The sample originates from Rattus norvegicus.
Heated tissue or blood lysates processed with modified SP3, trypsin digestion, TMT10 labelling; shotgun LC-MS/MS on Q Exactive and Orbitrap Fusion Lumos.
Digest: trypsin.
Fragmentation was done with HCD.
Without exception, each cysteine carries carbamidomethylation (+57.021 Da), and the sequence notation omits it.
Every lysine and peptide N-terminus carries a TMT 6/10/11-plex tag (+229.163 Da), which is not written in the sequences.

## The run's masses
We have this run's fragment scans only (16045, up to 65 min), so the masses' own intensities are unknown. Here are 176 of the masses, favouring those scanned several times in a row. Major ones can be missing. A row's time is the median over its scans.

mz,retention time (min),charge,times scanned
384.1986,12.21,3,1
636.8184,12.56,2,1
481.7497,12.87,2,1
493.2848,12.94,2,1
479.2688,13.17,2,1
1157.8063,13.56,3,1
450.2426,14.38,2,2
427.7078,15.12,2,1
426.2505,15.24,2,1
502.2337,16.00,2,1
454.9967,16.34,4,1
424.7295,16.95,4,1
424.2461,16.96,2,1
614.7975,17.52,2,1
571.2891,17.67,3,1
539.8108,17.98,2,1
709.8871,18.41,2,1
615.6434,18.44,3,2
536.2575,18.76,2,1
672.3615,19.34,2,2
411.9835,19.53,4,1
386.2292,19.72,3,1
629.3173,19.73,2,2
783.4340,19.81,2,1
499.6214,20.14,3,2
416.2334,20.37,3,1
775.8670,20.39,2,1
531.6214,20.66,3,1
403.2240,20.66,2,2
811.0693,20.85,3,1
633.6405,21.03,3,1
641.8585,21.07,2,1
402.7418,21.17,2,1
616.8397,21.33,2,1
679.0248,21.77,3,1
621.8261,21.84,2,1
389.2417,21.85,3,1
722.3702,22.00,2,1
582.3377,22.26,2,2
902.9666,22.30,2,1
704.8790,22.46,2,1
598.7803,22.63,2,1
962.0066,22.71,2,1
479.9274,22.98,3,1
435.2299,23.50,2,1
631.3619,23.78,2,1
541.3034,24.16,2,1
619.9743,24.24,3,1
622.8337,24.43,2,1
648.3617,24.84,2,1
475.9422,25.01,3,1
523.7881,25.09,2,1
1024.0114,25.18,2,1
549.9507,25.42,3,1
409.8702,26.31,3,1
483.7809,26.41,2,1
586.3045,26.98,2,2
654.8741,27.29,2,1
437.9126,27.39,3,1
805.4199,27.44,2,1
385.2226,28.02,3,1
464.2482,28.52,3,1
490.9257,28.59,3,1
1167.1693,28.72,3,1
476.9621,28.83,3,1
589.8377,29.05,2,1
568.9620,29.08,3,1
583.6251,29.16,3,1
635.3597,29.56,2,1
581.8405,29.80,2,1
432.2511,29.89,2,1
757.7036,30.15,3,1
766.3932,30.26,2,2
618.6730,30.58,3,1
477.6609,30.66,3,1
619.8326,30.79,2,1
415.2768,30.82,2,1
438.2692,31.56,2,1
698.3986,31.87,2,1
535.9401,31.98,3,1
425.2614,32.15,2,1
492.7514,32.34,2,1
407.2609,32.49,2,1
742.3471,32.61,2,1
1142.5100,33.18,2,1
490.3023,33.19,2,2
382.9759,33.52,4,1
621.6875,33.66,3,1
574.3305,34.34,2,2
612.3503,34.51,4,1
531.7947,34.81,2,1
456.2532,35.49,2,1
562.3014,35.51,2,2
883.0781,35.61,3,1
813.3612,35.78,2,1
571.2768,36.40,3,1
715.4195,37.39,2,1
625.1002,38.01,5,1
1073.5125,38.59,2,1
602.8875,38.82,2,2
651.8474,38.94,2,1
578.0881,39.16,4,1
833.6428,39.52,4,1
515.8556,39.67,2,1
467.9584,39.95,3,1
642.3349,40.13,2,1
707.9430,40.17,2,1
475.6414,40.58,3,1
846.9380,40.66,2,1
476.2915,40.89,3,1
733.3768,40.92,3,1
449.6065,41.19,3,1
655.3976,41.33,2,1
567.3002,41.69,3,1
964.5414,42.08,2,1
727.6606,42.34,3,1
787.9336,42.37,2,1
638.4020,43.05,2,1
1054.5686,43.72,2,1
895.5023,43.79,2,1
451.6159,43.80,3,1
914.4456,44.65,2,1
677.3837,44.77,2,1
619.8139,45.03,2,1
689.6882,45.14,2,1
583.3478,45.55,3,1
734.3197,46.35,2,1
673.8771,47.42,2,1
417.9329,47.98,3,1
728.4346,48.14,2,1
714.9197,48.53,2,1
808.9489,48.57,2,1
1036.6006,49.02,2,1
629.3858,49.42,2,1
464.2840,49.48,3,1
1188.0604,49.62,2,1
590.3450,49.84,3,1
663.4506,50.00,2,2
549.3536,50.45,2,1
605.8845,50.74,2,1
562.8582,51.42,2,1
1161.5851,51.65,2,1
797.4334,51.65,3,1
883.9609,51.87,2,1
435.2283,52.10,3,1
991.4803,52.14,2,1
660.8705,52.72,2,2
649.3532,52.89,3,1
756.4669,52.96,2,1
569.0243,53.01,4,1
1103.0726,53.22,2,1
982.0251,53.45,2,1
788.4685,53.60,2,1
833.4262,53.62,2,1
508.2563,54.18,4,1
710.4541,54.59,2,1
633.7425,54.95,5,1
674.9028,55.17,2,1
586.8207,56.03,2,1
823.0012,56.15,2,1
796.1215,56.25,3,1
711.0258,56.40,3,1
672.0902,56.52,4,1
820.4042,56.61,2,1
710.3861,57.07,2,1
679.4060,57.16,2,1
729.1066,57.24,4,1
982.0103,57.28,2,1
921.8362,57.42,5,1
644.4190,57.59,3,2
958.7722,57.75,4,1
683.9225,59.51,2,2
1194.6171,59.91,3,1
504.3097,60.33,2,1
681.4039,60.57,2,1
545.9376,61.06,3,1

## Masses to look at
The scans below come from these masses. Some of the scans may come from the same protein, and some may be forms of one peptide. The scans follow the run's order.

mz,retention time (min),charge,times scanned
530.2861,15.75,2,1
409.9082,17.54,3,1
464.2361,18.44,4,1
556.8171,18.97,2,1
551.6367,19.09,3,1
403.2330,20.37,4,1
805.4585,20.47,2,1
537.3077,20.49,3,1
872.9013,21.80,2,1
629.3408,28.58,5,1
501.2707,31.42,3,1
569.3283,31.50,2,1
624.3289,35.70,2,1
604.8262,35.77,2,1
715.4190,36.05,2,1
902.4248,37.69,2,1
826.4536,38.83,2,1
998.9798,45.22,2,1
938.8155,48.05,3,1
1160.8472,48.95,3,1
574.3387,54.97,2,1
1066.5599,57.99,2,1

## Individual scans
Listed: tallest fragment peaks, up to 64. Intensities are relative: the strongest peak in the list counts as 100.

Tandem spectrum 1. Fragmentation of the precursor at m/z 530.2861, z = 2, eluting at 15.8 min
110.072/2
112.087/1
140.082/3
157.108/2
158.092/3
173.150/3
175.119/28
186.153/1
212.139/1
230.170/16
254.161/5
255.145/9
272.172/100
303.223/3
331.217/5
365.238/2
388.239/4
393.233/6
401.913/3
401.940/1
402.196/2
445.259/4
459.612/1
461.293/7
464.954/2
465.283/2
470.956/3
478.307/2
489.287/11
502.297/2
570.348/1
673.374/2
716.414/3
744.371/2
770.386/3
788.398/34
Assignment: TGTPSDPR (highly likely, 85%)
From: Catenin delta 1 (Ctnnd1, A0ABK0LIE1)
Annotated peaks: 175.12 [y1], 272.17 [y2], 331.22 [b1], 388.24 [b2], 489.29 [b3], 673.37 [b5], 788.40 [b6], 157.11 [y1-H2O], 158.09 [y1-NH3], 254.16 [y2-H2O], 255.15 [y2-NH3], 770.39 [b6-H2O], 303.22 [a1], 461.29 [a3], 112.09 [immonium R-NH3], 230.17 [whole tag]

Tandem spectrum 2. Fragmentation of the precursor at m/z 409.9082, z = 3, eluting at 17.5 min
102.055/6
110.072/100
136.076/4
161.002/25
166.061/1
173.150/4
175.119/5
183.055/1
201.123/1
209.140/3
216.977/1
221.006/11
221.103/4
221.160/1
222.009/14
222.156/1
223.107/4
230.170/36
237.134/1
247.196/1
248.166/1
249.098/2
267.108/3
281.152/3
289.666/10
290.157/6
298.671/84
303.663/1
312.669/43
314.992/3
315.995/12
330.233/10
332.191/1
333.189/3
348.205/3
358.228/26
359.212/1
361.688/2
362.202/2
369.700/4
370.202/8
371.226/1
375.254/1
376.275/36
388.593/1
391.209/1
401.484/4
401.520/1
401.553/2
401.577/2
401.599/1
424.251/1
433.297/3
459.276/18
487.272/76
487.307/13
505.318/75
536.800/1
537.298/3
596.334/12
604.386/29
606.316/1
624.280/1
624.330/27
Assignment: EGAHVEK (highly likely, 95%)
From: Golgi brefeldin A resistant guanine nucleotide exchange factor 1 (Gbf1, F1M8X9)
Annotated peaks: 376.28 [y1], 505.32 [y2], 604.39 [y3], 371.23 [y4(2+)], 359.21 [b1], 487.27 [b3], 624.33 [b4], 312.67 [b4(2+)], 362.20 [b5(2+)], 487.31 [y2-H2O], 606.32 [b4-H2O], 303.66 [b4-H2O(2+)], 459.28 [a3], 596.33 [a4], 209.14 [internal HV-CO], 237.13 [internal HV], 102.06 [immonium E], 110.07 [immonium H], 230.17 [whole tag]

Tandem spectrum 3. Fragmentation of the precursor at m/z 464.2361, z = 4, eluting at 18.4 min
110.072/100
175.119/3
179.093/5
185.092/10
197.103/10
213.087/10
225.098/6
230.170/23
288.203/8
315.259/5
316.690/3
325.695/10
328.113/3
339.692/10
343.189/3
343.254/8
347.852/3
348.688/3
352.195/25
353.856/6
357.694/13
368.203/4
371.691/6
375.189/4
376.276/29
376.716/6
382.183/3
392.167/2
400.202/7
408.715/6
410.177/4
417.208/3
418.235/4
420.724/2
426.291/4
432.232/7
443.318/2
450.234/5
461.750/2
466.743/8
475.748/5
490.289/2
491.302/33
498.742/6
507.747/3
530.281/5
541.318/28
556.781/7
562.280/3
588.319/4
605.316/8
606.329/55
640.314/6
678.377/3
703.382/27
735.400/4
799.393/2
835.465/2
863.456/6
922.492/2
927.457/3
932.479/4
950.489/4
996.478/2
Assignment: LM(ox)DHGQSHPDDK (almost certain, 99%)
From: MICOS complex subunit (Apool, A6IV95)
Annotated peaks: 376.28 [y1], 491.30 [y2], 606.33 [y3], 703.38 [y4], 352.20 [y4(2+)], 420.72 [y5(2+)], 556.78 [y8(2+)], 417.21 [y9(3+)], 343.25 [b1], 490.29 [b2], 605.32 [b3], 371.69 [b4(2+)], 799.39 [b5], 400.20 [b5(2+)], 927.46 [b6], 507.75 [b7(2+)], 588.32 [y3-H2O], 343.19 [y4-H2O(2+)], 426.29 [b2-CH4SO], 541.32 [b3-CH4SO], 678.38 [b4-CH4SO], 735.40 [b5-CH4SO], 863.46 [b6-CH4SO], 950.49 [b7-CH4SO], 996.48 [b7-H2O], 498.74 [b7-H2O(2+)], 315.26 [a1], 185.09 [internal PD-CO], 197.10 [internal SH-CO], 213.09 [internal PD], 225.10 [internal SH], 328.11 [internal PDD], 410.18 [internal HGQS], 110.07 [immonium H], 230.17 [whole tag]

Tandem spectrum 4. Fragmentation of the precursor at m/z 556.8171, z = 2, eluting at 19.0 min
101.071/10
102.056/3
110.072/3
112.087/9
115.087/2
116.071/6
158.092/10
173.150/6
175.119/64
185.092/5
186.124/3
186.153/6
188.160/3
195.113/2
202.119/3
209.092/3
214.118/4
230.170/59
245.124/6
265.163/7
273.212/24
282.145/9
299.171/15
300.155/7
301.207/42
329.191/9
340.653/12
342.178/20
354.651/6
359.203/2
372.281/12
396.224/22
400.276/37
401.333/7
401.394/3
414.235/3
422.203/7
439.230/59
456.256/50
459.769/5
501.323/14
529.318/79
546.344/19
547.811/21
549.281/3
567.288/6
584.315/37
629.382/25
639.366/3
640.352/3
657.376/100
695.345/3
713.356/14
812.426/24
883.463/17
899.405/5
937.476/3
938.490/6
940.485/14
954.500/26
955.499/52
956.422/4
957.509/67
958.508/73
Assignment: AVEQPPSR (almost certain, 99%)
From: Zinc fingers and homeoboxes protein 3 (Zhx3, Q80Z36)
Annotated peaks: 175.12 [y1], 359.20 [y3], 456.26 [y4], 584.32 [y5], 713.36 [y6], 812.43 [y7], 301.21 [b1], 400.28 [b2], 529.32 [b3], 657.38 [b4], 158.09 [y1-NH3], 245.12 [y2-NH3], 342.18 [y3-NH3], 439.23 [y4-NH3], 567.29 [y5-NH3], 695.35 [y6-H2O], 639.37 [b4-H2O], 640.35 [b4-NH3], 273.21 [a1], 372.28 [a2], 501.32 [a3], 629.38 [a4], 547.81 [prec-H2O(2+)], 185.09 [internal PS], 195.11 [internal PP], 282.15 [internal PPS], 101.07 [immonium Q], 102.06 [immonium E], 112.09 [immonium R-NH3], 230.17 [whole tag]

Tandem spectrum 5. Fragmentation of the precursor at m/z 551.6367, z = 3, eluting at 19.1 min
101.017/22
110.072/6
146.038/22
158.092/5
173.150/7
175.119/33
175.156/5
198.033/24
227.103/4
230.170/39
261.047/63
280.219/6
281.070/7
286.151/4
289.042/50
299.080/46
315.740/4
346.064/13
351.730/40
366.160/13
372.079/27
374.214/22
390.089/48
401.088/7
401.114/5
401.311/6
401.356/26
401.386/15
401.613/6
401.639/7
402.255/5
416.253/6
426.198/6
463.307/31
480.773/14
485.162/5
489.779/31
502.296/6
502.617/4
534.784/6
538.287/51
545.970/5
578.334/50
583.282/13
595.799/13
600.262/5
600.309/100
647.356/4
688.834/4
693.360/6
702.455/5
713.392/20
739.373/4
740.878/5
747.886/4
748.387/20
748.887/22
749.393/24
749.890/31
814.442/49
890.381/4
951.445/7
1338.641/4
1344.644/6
Assignment: KDEEN(deam)DSK (almost certain, 98%)
From: Cytoplasmic dynein 1 intermediate chain 2 (Dync1i2, Q62871)
Annotated peaks: 463.31 [y2], 578.33 [y3], 693.36 [y4], 951.45 [y6], 702.46 [b2], 351.73 [b2(2+)], 416.25 [b3(2+)], 480.77 [b4(2+)], 538.29 [b5(2+)], 595.80 [b6(2+)], 230.17 [whole tag]

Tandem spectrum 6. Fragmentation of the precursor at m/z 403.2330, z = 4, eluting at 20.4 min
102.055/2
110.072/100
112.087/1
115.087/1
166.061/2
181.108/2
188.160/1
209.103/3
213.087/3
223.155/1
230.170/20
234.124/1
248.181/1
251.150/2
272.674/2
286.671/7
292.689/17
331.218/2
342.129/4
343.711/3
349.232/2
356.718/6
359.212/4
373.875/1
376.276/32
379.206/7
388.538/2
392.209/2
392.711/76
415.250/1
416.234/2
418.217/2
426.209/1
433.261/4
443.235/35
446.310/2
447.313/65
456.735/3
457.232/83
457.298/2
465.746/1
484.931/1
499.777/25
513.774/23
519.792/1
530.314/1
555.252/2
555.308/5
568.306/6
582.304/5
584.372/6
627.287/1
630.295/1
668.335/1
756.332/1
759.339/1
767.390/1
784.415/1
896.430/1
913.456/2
Assignment: EGRPDEIHAK (almost certain, 99%)
From: MICOS complex subunit (Apool, A6IV95)
Annotated peaks: 376.28 [y1], 447.31 [y2], 584.37 [y3], 292.69 [y3(2+)], 349.23 [y4(2+)], 519.79 [y7(2+)], 359.21 [b1], 416.23 [b2], 286.67 [b3(2+)], 784.42 [b5], 392.71 [b5(2+)], 913.46 [b6], 457.23 [b6(2+)], 513.77 [b7(2+)], 582.30 [b8(2+)], 388.54 [b8(3+)], 555.31 [b3-NH3], 767.39 [b5-NH3], 896.43 [b6-NH3], 331.22 [a1], 181.11 [internal HA-CO], 209.10 [internal HA], 213.09 [internal PD], 223.16 [internal IH-CO], 251.15 [internal IH], 342.13 [internal PDE], 426.21 [internal GRPD], 102.06 [immonium E], 110.07 [immonium H], 112.09 [immonium R-NH3], 230.17 [whole tag]

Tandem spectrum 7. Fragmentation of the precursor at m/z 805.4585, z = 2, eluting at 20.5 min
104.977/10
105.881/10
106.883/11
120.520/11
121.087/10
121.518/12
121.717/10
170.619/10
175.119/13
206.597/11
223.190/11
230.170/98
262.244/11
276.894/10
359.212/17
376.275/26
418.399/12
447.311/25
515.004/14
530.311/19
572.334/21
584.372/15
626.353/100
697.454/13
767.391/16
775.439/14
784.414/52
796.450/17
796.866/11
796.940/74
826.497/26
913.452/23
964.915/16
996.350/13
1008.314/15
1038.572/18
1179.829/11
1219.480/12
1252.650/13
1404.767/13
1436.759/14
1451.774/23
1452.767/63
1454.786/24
The same neutral mass as scan 6, in a different charge state and at about the same time. Recurring here: scan 6's b1, b5, b6, y1, y2 and y3.
Assignment: EGRPDEIHAK (almost certain, 99%)
From: MICOS complex subunit (Apool, A6IV95)
Annotated peaks: 376.28 [y1], 447.31 [y2], 584.37 [y3], 697.45 [y4], 826.50 [y5], 1038.57 [y7], 626.35 [y9(2+)], 359.21 [b1], 572.33 [b3], 784.41 [b5], 913.45 [b6], 767.39 [b5-NH3], 796.45 [prec-H2O(2+)], 796.94 [prec-NH3(2+)], 230.17 [whole tag]

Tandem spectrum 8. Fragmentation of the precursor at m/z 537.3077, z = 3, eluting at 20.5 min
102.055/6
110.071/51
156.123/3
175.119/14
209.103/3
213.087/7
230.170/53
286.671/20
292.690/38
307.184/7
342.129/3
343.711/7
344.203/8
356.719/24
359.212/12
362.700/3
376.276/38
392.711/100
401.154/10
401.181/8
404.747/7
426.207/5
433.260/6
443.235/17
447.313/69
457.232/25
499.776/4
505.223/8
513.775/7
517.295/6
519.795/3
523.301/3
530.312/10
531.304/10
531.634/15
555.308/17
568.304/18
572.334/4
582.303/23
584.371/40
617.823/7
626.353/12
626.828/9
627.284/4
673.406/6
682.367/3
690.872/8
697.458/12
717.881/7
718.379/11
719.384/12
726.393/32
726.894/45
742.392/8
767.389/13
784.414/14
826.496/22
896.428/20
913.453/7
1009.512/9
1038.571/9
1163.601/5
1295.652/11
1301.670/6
The same neutral mass as scan 7, in a different charge state and at about the same time. The peaks in common include scan 7's b6, y1, y2, y3, y4, y5, y7 and y9(2+).
Assignment: EGRPDEIHAK (almost certain, 99%)
From: MICOS complex subunit (Apool, A6IV95)
Annotated peaks: 376.28 [y1], 447.31 [y2], 584.37 [y3], 292.69 [y3(2+)], 697.46 [y4], 826.50 [y5], 1038.57 [y7], 519.80 [y7(2+)], 626.35 [y9(2+)], 359.21 [b1], 572.33 [b3], 286.67 [b3(2+)], 784.41 [b5], 392.71 [b5(2+)], 913.45 [b6], 457.23 [b6(2+)], 513.78 [b7(2+)], 1163.60 [b8], 582.30 [b8(2+)], 617.82 [b9(2+)], 404.75 [y5-H2O(2+)], 555.31 [b3-NH3], 767.39 [b5-NH3], 896.43 [b6-NH3], 1009.51 [b7-NH3], 531.30 [prec-H2O(3+)], 531.63 [prec-NH3(3+)], 209.10 [internal HA], 213.09 [internal PD], 342.13 [internal PDE], 426.21 [internal GRPD], 102.06 [immonium E], 110.07 [immonium H], 230.17 [whole tag]

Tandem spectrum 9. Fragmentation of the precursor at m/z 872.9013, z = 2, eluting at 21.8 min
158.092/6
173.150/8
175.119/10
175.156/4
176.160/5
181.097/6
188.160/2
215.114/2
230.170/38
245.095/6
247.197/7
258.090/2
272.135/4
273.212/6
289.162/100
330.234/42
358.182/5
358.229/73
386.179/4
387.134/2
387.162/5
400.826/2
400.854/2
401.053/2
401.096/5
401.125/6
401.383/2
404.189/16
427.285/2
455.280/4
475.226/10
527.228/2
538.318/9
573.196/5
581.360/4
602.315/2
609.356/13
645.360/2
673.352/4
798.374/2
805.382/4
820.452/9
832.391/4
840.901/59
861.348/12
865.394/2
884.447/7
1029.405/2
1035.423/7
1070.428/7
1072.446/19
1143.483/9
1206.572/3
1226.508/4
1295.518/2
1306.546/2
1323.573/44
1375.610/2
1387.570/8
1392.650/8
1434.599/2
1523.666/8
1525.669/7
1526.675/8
Assignment: QPM(ox)APNPCEAN(deam)GGR (almost certain, 99%)
From: Prolow-density lipoprotein receptor-related protein 1 (Lrp1, G3V928)
Annotated peaks: 175.12 [y1], 289.16 [y3], 404.19 [y4], 475.23 [y5], 861.35 [y8], 1072.45 [y10], 1143.48 [y11], 1387.57 [y13], 358.23 [b1], 455.28 [b2], 602.32 [b3], 673.35 [b4], 884.45 [b6], 158.09 [y1-NH3], 215.11 [y2-NH3], 272.14 [y3-NH3], 386.18 [y4-H2O], 387.16 [y4-NH3], 1323.57 [y13-CH4SO], 538.32 [b3-CH4SO], 609.36 [b4-CH4SO], 820.45 [b6-CH4SO], 1206.57 [b9-CH4SO], 330.23 [a1], 427.29 [a2], 645.36 [a4], 840.90 [prec-CH4SO(2+)], 245.10 [internal PM(ox)], 258.09 [internal PC], 387.13 [internal PCE], 527.23 [internal PM(ox)APN], 573.20 [internal PCEAN(deam)], 230.17 [whole tag]

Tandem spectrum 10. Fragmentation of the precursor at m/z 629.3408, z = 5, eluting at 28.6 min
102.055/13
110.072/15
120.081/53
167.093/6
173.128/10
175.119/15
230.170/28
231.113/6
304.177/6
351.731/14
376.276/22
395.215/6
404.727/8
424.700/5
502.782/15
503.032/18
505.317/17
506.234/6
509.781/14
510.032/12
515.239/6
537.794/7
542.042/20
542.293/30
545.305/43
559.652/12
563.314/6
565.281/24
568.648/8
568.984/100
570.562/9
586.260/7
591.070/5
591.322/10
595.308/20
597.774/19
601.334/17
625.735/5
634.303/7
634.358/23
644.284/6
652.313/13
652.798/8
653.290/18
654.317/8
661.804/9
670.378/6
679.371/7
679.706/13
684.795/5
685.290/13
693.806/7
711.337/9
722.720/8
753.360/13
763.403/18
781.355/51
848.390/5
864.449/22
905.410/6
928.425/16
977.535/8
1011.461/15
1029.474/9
Assignment: KDEENDSKAPPHELTEEEK isolated at M+1 (almost certain, 99%)
From: Cytoplasmic dynein 1 intermediate chain 2 (Dync1i2, Q62871)
Annotated peaks: 376.28 [y1], 505.32 [y2], 634.36 [y3], 763.40 [y4], 864.45 [y5], 977.54 [y6], 351.73 [b2(2+)], 537.79 [b5(2+)], 595.31 [b6(2+)], 545.31 [b8(3+)], 568.98 [b9(3+)], 601.33 [b10(3+)], 679.37 [b12(3+)], 625.74 [prec-NH3(5+)], 102.06 [immonium E], 110.07 [immonium H], 230.17 [whole tag], 679.71 [b12(3+)+i]

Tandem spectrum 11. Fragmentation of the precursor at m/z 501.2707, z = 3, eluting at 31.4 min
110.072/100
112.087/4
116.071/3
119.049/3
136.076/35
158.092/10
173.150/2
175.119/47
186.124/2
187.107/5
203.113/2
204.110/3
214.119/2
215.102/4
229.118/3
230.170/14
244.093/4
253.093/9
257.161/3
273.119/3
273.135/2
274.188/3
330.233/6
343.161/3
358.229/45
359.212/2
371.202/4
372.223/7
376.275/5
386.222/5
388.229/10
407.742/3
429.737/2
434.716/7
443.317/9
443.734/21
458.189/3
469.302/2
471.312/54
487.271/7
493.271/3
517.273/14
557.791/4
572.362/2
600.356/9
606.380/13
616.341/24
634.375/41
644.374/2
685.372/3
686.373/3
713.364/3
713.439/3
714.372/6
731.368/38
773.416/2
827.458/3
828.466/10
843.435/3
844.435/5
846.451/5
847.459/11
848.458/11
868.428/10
Assignment: QLYHDVENVR (almost certain, 99%)
From: RCG51066 (Elmod2, A6IYF4)
Annotated peaks: 175.12 [y1], 274.19 [y2], 388.23 [y3], 517.27 [y4], 616.34 [y5], 731.37 [y6], 868.43 [y7], 434.72 [y7(2+)], 358.23 [b1], 471.31 [b2], 634.38 [b3], 386.22 [b4(2+)], 443.73 [b5(2+)], 493.27 [b6(2+)], 557.79 [b7(2+)], 158.09 [y1-NH3], 257.16 [y2-NH3], 371.20 [y3-NH3], 713.36 [y6-H2O], 330.23 [a1], 443.32 [a2], 606.38 [a3], 186.12 [internal NV-CO], 187.11 [internal DV-CO], 214.12 [internal NV], 215.10 [internal DV], 229.12 [internal VE], 244.09 [internal EN], 253.09 [internal HD], 343.16 [internal VEN], 458.19 [internal DVEN], 110.07 [immonium H], 112.09 [immonium R-NH3], 136.08 [immonium Y], 230.17 [whole tag]

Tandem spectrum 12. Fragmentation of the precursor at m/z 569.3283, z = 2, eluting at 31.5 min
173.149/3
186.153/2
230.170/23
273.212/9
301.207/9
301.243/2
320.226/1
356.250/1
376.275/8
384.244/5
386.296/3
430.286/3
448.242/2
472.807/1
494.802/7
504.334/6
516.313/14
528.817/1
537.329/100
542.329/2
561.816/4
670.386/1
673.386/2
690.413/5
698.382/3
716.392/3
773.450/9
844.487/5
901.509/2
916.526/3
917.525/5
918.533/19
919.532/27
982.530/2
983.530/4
Assignment: unassigned

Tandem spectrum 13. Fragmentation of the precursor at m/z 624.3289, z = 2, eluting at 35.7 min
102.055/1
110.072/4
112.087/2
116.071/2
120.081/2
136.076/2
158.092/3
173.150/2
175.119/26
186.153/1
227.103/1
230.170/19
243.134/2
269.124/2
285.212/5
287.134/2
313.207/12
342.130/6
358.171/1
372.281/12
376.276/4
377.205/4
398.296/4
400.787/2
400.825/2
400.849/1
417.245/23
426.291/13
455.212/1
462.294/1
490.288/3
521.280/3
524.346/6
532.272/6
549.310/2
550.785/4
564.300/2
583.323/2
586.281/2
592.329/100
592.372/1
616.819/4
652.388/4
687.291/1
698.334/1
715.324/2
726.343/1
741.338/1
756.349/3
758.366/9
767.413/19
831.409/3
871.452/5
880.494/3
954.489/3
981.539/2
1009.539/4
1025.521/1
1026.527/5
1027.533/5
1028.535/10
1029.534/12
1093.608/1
Assignment: M(ox)IPEDLER (almost certain, 99%)
From: Cysteine sulfinic acid decarboxylase (Csad, Q64611)
Annotated peaks: 175.12 [y1], 417.25 [y3], 532.27 [y4], 758.37 [y6], 871.45 [y7], 377.21 [b1], 490.29 [b2], 831.41 [b5], 158.09 [y1-NH3], 287.13 [y2-NH3], 741.34 [y6-NH3], 426.29 [b2-CH4SO], 652.39 [b4-CH4SO], 767.41 [b5-CH4SO], 880.49 [b6-CH4SO], 1009.54 [b7-CH4SO], 462.29 [a2], 592.33 [prec-CH4SO(2+)], 342.13 [internal PED], 455.21 [internal IPED], 102.06 [immonium E], 112.09 [immonium R-NH3], 230.17 [whole tag]

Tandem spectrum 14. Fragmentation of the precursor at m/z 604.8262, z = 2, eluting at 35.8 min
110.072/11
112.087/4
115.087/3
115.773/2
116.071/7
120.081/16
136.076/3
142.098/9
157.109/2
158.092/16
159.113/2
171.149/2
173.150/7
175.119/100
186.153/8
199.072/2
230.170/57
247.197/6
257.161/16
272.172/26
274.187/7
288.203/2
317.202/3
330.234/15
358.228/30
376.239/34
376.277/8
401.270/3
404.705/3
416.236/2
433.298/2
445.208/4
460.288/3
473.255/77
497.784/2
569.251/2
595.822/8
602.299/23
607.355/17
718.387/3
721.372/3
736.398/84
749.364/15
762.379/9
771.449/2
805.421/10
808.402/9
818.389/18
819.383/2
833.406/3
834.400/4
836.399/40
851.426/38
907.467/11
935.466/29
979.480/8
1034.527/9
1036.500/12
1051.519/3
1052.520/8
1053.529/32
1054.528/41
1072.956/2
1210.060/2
Assignment: QN(deam)EFSVVR (almost certain, 99%)
From: Sorting nexin (Snx6, F7FPM8)
Annotated peaks: 175.12 [y1], 274.19 [y2], 460.29 [y4], 607.36 [y5], 736.40 [y6], 851.43 [y7], 358.23 [b1], 473.26 [b2], 602.30 [b3], 749.36 [b4], 836.40 [b5], 935.47 [b6], 1034.53 [b7], 157.11 [y1-H2O], 158.09 [y1-NH3], 257.16 [y2-NH3], 718.39 [y6-H2O], 834.40 [y7-NH3], 818.39 [b5-H2O], 330.23 [a1], 721.37 [a4], 808.40 [a5], 907.47 [a6], 595.82 [prec-H2O(2+)], 112.09 [immonium R-NH3], 120.08 [immonium F], 230.17 [whole tag]

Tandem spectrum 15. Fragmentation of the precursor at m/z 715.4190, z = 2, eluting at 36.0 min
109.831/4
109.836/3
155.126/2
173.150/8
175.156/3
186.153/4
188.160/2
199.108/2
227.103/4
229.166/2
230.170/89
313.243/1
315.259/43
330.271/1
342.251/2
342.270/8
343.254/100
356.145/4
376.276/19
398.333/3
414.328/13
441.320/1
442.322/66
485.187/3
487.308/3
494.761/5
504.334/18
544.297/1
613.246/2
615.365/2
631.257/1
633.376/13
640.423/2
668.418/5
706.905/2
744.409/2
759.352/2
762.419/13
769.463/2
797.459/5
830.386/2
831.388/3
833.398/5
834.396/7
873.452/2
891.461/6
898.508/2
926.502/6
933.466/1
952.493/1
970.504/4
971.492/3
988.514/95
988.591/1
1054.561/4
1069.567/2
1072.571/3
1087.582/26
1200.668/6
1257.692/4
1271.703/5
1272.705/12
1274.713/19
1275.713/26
Assignment: IVPEEEQK (almost certain, 99%)
From: Interferon regulatory factor 8 (Irf8, A0A8I5Y754)
Annotated peaks: 376.28 [y1], 504.33 [y2], 633.38 [y3], 762.42 [y4], 891.46 [y5], 988.51 [y6], 494.76 [y6(2+)], 1087.58 [y7], 544.30 [y7(2+)], 343.25 [b1], 442.32 [b2], 668.42 [b4], 797.46 [b5], 926.50 [b6], 1054.56 [b7], 487.31 [y2-NH3], 615.37 [y3-H2O], 744.41 [y4-H2O], 873.45 [y5-H2O], 970.50 [y6-H2O], 971.49 [y6-NH3], 1069.57 [y7-H2O], 315.26 [a1], 414.33 [a2], 640.42 [a4], 769.46 [a5], 898.51 [a6], 706.91 [prec-NH3(2+)], 199.11 [internal PE-CO], 227.10 [internal PE], 356.15 [internal PEE], 485.19 [internal PEEE], 613.25 [internal PEEEQ], 230.17 [whole tag]

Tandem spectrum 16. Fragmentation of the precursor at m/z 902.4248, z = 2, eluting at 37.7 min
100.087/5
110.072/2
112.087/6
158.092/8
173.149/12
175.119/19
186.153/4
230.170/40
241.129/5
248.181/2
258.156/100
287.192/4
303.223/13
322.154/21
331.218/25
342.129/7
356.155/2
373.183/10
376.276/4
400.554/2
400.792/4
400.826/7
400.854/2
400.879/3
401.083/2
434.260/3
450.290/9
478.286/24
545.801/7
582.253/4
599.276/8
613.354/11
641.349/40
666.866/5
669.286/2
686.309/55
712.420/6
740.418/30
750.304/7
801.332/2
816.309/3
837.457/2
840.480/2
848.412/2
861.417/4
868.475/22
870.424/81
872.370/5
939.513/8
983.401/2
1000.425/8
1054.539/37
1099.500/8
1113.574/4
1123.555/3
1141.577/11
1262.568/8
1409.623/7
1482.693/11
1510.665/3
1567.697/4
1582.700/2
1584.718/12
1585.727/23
Assignment: TFYVQADSPEDM(ox)R (almost certain, 99%)
From: RCG43087, isoform CRA_a (Plekha2, A6IW22)
Annotated peaks: 175.12 [y1], 322.15 [y2], 750.30 [y6], 582.25 [y10(2+)], 331.22 [b1], 478.29 [b2], 641.35 [b3], 740.42 [b4], 868.48 [b5], 939.51 [b6], 1054.54 [b7], 1141.58 [b8], 1482.69 [b11], 158.09 [y1-NH3], 258.16 [y2-CH4SO], 373.18 [y3-CH4SO], 599.28 [y5-CH4SO], 686.31 [y6-CH4SO], 801.33 [y7-CH4SO], 872.37 [y8-CH4SO], 1000.43 [y9-CH4SO], 1099.50 [y10-CH4SO], 1262.57 [y11-CH4SO], 1409.62 [y12-CH4SO], 1123.56 [b8-H2O], 303.22 [a1], 450.29 [a2], 613.35 [a3], 712.42 [a4], 840.48 [a5], 1113.57 [a8], 870.42 [prec-CH4SO(2+)], 342.13 [internal PED], 112.09 [immonium R-NH3], 230.17 [whole tag]

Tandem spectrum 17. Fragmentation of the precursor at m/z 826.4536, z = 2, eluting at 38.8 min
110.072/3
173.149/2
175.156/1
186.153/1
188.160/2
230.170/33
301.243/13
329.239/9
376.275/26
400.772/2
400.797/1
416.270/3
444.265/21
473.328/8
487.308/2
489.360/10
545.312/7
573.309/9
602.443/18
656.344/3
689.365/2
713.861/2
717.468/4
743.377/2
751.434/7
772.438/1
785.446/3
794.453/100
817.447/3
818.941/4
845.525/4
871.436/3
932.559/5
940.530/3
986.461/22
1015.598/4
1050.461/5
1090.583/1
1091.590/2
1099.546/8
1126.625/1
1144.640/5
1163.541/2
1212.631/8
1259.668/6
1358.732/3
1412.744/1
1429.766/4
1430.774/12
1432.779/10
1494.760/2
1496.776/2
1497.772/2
Assignment: VDEM(ox)SQDIIK (almost certain, 99%)
From: Eukaryotic translation initiation factor 3 subunit H (Eif3h, Q6P9U8)
Annotated peaks: 376.28 [y1], 489.36 [y2], 602.44 [y3], 717.47 [y4], 845.53 [y5], 932.56 [y6], 329.24 [b1], 444.27 [b2], 573.31 [b3], 1050.46 [b7], 1163.54 [b8], 1015.60 [y7-CH4SO], 1144.64 [y8-CH4SO], 1259.67 [y9-CH4SO], 656.34 [b4-CH4SO], 743.38 [b5-CH4SO], 871.44 [b6-CH4SO], 986.46 [b7-CH4SO], 1099.55 [b8-CH4SO], 1212.63 [b9-CH4SO], 301.24 [a1], 416.27 [a2], 545.31 [a3], 794.45 [prec-CH4SO(2+)], 817.45 [prec-H2O(2+)], 230.17 [whole tag]

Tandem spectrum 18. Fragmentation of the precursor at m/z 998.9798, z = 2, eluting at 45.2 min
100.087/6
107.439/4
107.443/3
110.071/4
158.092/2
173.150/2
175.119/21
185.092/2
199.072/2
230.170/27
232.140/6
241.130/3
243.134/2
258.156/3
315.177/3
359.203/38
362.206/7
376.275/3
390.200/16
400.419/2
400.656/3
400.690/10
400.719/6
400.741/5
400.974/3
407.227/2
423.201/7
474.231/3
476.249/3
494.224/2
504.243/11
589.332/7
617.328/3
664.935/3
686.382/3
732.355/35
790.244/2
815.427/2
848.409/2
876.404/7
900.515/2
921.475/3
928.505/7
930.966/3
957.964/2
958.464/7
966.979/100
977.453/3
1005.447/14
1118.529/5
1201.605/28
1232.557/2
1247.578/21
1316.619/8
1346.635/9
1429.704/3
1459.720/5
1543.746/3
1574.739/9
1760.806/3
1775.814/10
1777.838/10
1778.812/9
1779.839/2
Assignment: CNLDGSELEVIDTM(ox)R (almost certain, 99%)
From: Prolow-density lipoprotein receptor-related protein 1 (Lrp1, G3V928)
Annotated peaks: 175.12 [y1], 423.20 [y3], 390.20 [b1], 504.24 [b2], 617.33 [b3], 732.36 [b4], 876.40 [b6], 1005.45 [b7], 1118.53 [b8], 1247.58 [b9], 1346.64 [b10], 1459.72 [b11], 1574.74 [b12], 158.09 [y1-NH3], 258.16 [y2-CH4SO], 359.20 [y3-CH4SO], 474.23 [y4-CH4SO], 686.38 [y6-CH4SO], 815.43 [y7-CH4SO], 928.51 [y8-CH4SO], 1201.61 [y11-CH4SO], 1429.70 [y13-CH4SO], 1543.75 [y14-CH4SO], 362.21 [a1], 476.25 [a2], 589.33 [a3], 848.41 [a6], 977.45 [a7], 966.98 [prec-CH4SO(2+)], 230.17 [whole tag]

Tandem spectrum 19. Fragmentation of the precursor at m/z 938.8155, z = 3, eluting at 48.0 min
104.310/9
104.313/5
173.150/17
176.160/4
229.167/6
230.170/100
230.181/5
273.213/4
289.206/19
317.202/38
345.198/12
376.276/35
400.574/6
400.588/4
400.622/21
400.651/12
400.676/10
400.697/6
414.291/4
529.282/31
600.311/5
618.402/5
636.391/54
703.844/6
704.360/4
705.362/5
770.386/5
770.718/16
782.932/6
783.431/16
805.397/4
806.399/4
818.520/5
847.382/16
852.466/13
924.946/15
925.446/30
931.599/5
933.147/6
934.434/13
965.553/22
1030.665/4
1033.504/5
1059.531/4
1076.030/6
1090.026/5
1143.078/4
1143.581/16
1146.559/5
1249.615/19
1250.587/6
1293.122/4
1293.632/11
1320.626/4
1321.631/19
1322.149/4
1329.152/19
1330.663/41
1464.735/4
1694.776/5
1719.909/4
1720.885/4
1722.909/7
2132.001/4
Assignment: SPDFEEVTDRSQLDISEPYK isolated at M+1 (almost certain, 99%)
From: Interferon regulatory factor 8 (Irf8, A0A8I5Y754)
Annotated peaks: 376.28 [y1], 636.39 [y3], 852.47 [y5], 965.55 [y6], 782.93 [y11(2+)], 1143.08 [y17(2+)], 317.20 [b1], 529.28 [b3], 805.40 [b5], 934.43 [b6], 1033.50 [b7], 924.95 [b14(2+)], 289.21 [a1], 230.17 [whole tag], 783.43 [y11(2+)+i], 806.40 [b5+i], 925.45 [b14(2+)+i], 1143.58 [y17(2+)+i]

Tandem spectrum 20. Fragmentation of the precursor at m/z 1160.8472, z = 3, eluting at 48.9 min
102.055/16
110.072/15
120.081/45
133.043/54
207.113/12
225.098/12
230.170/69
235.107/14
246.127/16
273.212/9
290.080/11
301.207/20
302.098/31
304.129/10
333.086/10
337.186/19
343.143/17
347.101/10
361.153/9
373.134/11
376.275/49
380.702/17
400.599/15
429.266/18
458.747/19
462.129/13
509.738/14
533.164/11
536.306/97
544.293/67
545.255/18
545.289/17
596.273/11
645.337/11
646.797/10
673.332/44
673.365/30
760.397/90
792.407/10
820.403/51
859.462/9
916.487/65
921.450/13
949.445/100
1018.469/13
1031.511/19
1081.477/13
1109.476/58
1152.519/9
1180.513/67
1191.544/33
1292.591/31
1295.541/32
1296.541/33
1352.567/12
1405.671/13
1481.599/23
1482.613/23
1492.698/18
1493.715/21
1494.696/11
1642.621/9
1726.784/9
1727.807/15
Assignment: AQDEFECAN(deam)GECISFSLTCDGVSHCK (almost certain, 99%)
From: Prolow-density lipoprotein receptor-related protein 1 (Lrp1, G3V928)
Annotated peaks: 376.28 [y1], 536.31 [y2], 673.37 [y3], 337.19 [y3(2+)], 760.40 [y4], 380.70 [y4(2+)], 859.46 [y5], 916.49 [y6], 458.75 [y6(2+)], 1031.51 [y7], 1191.54 [y8], 596.27 [y8(2+)], 1292.59 [y9], 646.80 [y9(2+)], 1405.67 [y10], 1492.70 [y11], 301.21 [b1], 429.27 [b2], 544.29 [b3], 673.33 [b4], 820.40 [b5], 949.45 [b6], 1109.48 [b7], 1180.51 [b8], 1295.54 [b9], 1352.57 [b10], 1481.60 [b11], 273.21 [a1], 645.34 [a4], 792.41 [a5], 921.45 [a6], 1081.48 [a7], 1152.52 [a8], 207.11 [internal SF-CO], 225.10 [internal SH], 235.11 [internal SF], 290.08 [internal EC], 302.10 [internal N(deam)GE], 333.09 [internal CDG], 343.14 [internal CIS-H2O], 347.10 [internal CAN(deam)], 361.15 [internal CIS], 373.13 [internal QDE], 462.13 [internal N(deam)GEC], 102.06 [immonium E], 110.07 [immonium H], 120.08 [immonium F], 133.04 [immonium C(cam)], 230.17 [whole tag], 1296.54 [b9+i], 1482.61 [b11+i]

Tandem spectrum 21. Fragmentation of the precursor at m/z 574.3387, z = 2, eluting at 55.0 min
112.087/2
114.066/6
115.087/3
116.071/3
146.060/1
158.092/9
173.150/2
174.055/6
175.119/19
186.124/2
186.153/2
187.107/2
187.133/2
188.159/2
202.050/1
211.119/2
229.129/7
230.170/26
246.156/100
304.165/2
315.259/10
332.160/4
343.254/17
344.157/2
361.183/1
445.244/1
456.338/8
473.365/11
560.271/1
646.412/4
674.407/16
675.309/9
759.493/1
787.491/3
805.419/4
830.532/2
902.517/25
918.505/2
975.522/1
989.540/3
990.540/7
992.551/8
Assignment: ILW(diox)IDAR (highly likely, 90%)
From: Prolow-density lipoprotein receptor-related protein 1 (Lrp1, G3V928)
Annotated peaks: 175.12 [y1], 246.16 [y2], 361.18 [y3], 805.42 [y6], 343.25 [b1], 456.34 [b2], 674.41 [b3], 787.49 [b4], 902.52 [b5], 158.09 [y1-NH3], 229.13 [y2-NH3], 344.16 [y3-NH3], 675.31 [y5-NH3], 315.26 [a1], 646.41 [a3], 759.49 [a4], 304.17 [internal LW(diox)-CO], 332.16 [internal LW(diox)], 445.24 [internal LW(diox)I], 560.27 [internal LW(diox)ID], 112.09 [immonium R-NH3], 230.17 [whole tag]

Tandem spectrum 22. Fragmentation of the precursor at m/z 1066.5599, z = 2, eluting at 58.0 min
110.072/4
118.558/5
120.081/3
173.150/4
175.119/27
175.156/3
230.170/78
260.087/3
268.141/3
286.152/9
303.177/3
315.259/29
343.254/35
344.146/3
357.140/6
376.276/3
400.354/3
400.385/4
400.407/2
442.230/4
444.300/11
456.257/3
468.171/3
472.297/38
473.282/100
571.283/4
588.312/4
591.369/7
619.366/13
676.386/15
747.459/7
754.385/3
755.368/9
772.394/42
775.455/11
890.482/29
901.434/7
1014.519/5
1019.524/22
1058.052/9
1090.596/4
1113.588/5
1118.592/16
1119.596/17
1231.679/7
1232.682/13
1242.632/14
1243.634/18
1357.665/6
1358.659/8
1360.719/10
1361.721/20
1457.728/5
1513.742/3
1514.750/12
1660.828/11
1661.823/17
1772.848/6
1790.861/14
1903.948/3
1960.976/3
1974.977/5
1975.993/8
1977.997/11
Assignment: IEFGVDEVIEPSDGLQR (almost certain, 99%)
From: Ubiquitin carboxyl-terminal hydrolase 10 (Usp10, Q3KR59)
Annotated peaks: 175.12 [y1], 303.18 [y2], 473.28 [y4], 588.31 [y5], 772.39 [y7], 901.43 [y8], 1014.52 [y9], 1113.59 [y10], 1242.63 [y11], 1357.67 [y12], 1513.74 [y14], 1660.83 [y15], 343.25 [b1], 472.30 [b2], 619.37 [b3], 676.39 [b4], 775.46 [b5], 890.48 [b6], 1019.52 [b7], 1118.59 [b8], 1231.68 [b9], 1360.72 [b10], 286.15 [y2-NH3], 456.26 [y4-NH3], 571.28 [y5-NH3], 754.39 [y7-H2O], 755.37 [y7-NH3], 1772.85 [y16-NH3], 315.26 [a1], 444.30 [a2], 591.37 [a3], 747.46 [a5], 1090.60 [a8], 1058.05 [prec-NH3(2+)], 260.09 [internal SDG], 344.15 [internal VDE], 357.14 [internal PSDG], 120.08 [immonium F], 230.17 [whole tag], 1119.60 [b8+i], 1243.63 [y11+i], 1358.66 [y12+i], 1661.82 [y15+i]

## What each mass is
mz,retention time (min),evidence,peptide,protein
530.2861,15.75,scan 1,TGTPSDPR,Ctnnd1
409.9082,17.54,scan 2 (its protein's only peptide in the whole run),EGAHVEK,Gbf1 (rests on one peptide)
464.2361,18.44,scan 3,LM(ox)DHGQSHPDDK,Apool
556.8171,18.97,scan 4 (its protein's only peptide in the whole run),AVEQPPSR,Zhx3 (rests on one peptide)
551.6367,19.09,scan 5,KDEEN(deam)DSK,Dync1i2
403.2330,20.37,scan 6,EGRPDEIHAK,Apool
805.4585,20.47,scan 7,EGRPDEIHAK,Apool
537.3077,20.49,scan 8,EGRPDEIHAK,Apool
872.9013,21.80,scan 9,QPM(ox)APNPCEAN(deam)GGR,Lrp1
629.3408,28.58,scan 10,KDEENDSKAPPHELTEEEK isolated at M+1,Dync1i2
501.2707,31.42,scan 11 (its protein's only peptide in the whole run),QLYHDVENVR,Elmod2 (rests on one peptide)
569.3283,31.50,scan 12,no label,-
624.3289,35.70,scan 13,M(ox)IPEDLER,Csad
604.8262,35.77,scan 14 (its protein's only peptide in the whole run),QN(deam)EFSVVR,Snx6 (rests on one peptide)
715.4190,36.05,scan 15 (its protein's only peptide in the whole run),IVPEEEQK,Irf8 (rests on one peptide)
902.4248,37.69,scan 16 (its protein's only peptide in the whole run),TFYVQADSPEDM(ox)R,Plekha2 (rests on one peptide)
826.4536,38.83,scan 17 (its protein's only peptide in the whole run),VDEM(ox)SQDIIK,Eif3h (rests on one peptide)
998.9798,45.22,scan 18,CNLDGSELEVIDTM(ox)R,Lrp1
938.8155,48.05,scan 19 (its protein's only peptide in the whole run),SPDFEEVTDRSQLDISEPYK isolated at M+1,Irf8 (rests on one peptide)
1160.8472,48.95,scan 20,AQDEFECAN(deam)GECISFSLTCDGVSHCK,Lrp1
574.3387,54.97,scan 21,ILW(diox)IDAR,Lrp1
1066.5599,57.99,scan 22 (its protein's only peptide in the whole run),IEFGVDEVIEPSDGLQR,Usp10 (rests on one peptide)

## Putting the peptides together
- Scans 3, 6, 7 and 8: 2 peptides of MICOS complex subunit (Apool, A6IV95). These scans cover residues 201-210 and 247-258 of its 265 residues.
- Scans 5 and 10: 2 peptides of Cytoplasmic dynein 1 intermediate chain 2 (Dync1i2, Q62871). These scans cover residues 195-213 of its 638 residues.
- Scans 9, 18, 20 and 21: 4 peptides of Prolow-density lipoprotein receptor-related protein 1 (Lrp1, G3V928). These scans cover residues 1449-1455, 1534-1547, 1770-1784 and 2527-2552 of its 4545 residues.
- Scans 15 and 19: 2 peptides of Interferon regulatory factor 8 (Irf8, A0A8I5Y754). These scans cover residues 131-150 and 154-161 of its 466 residues.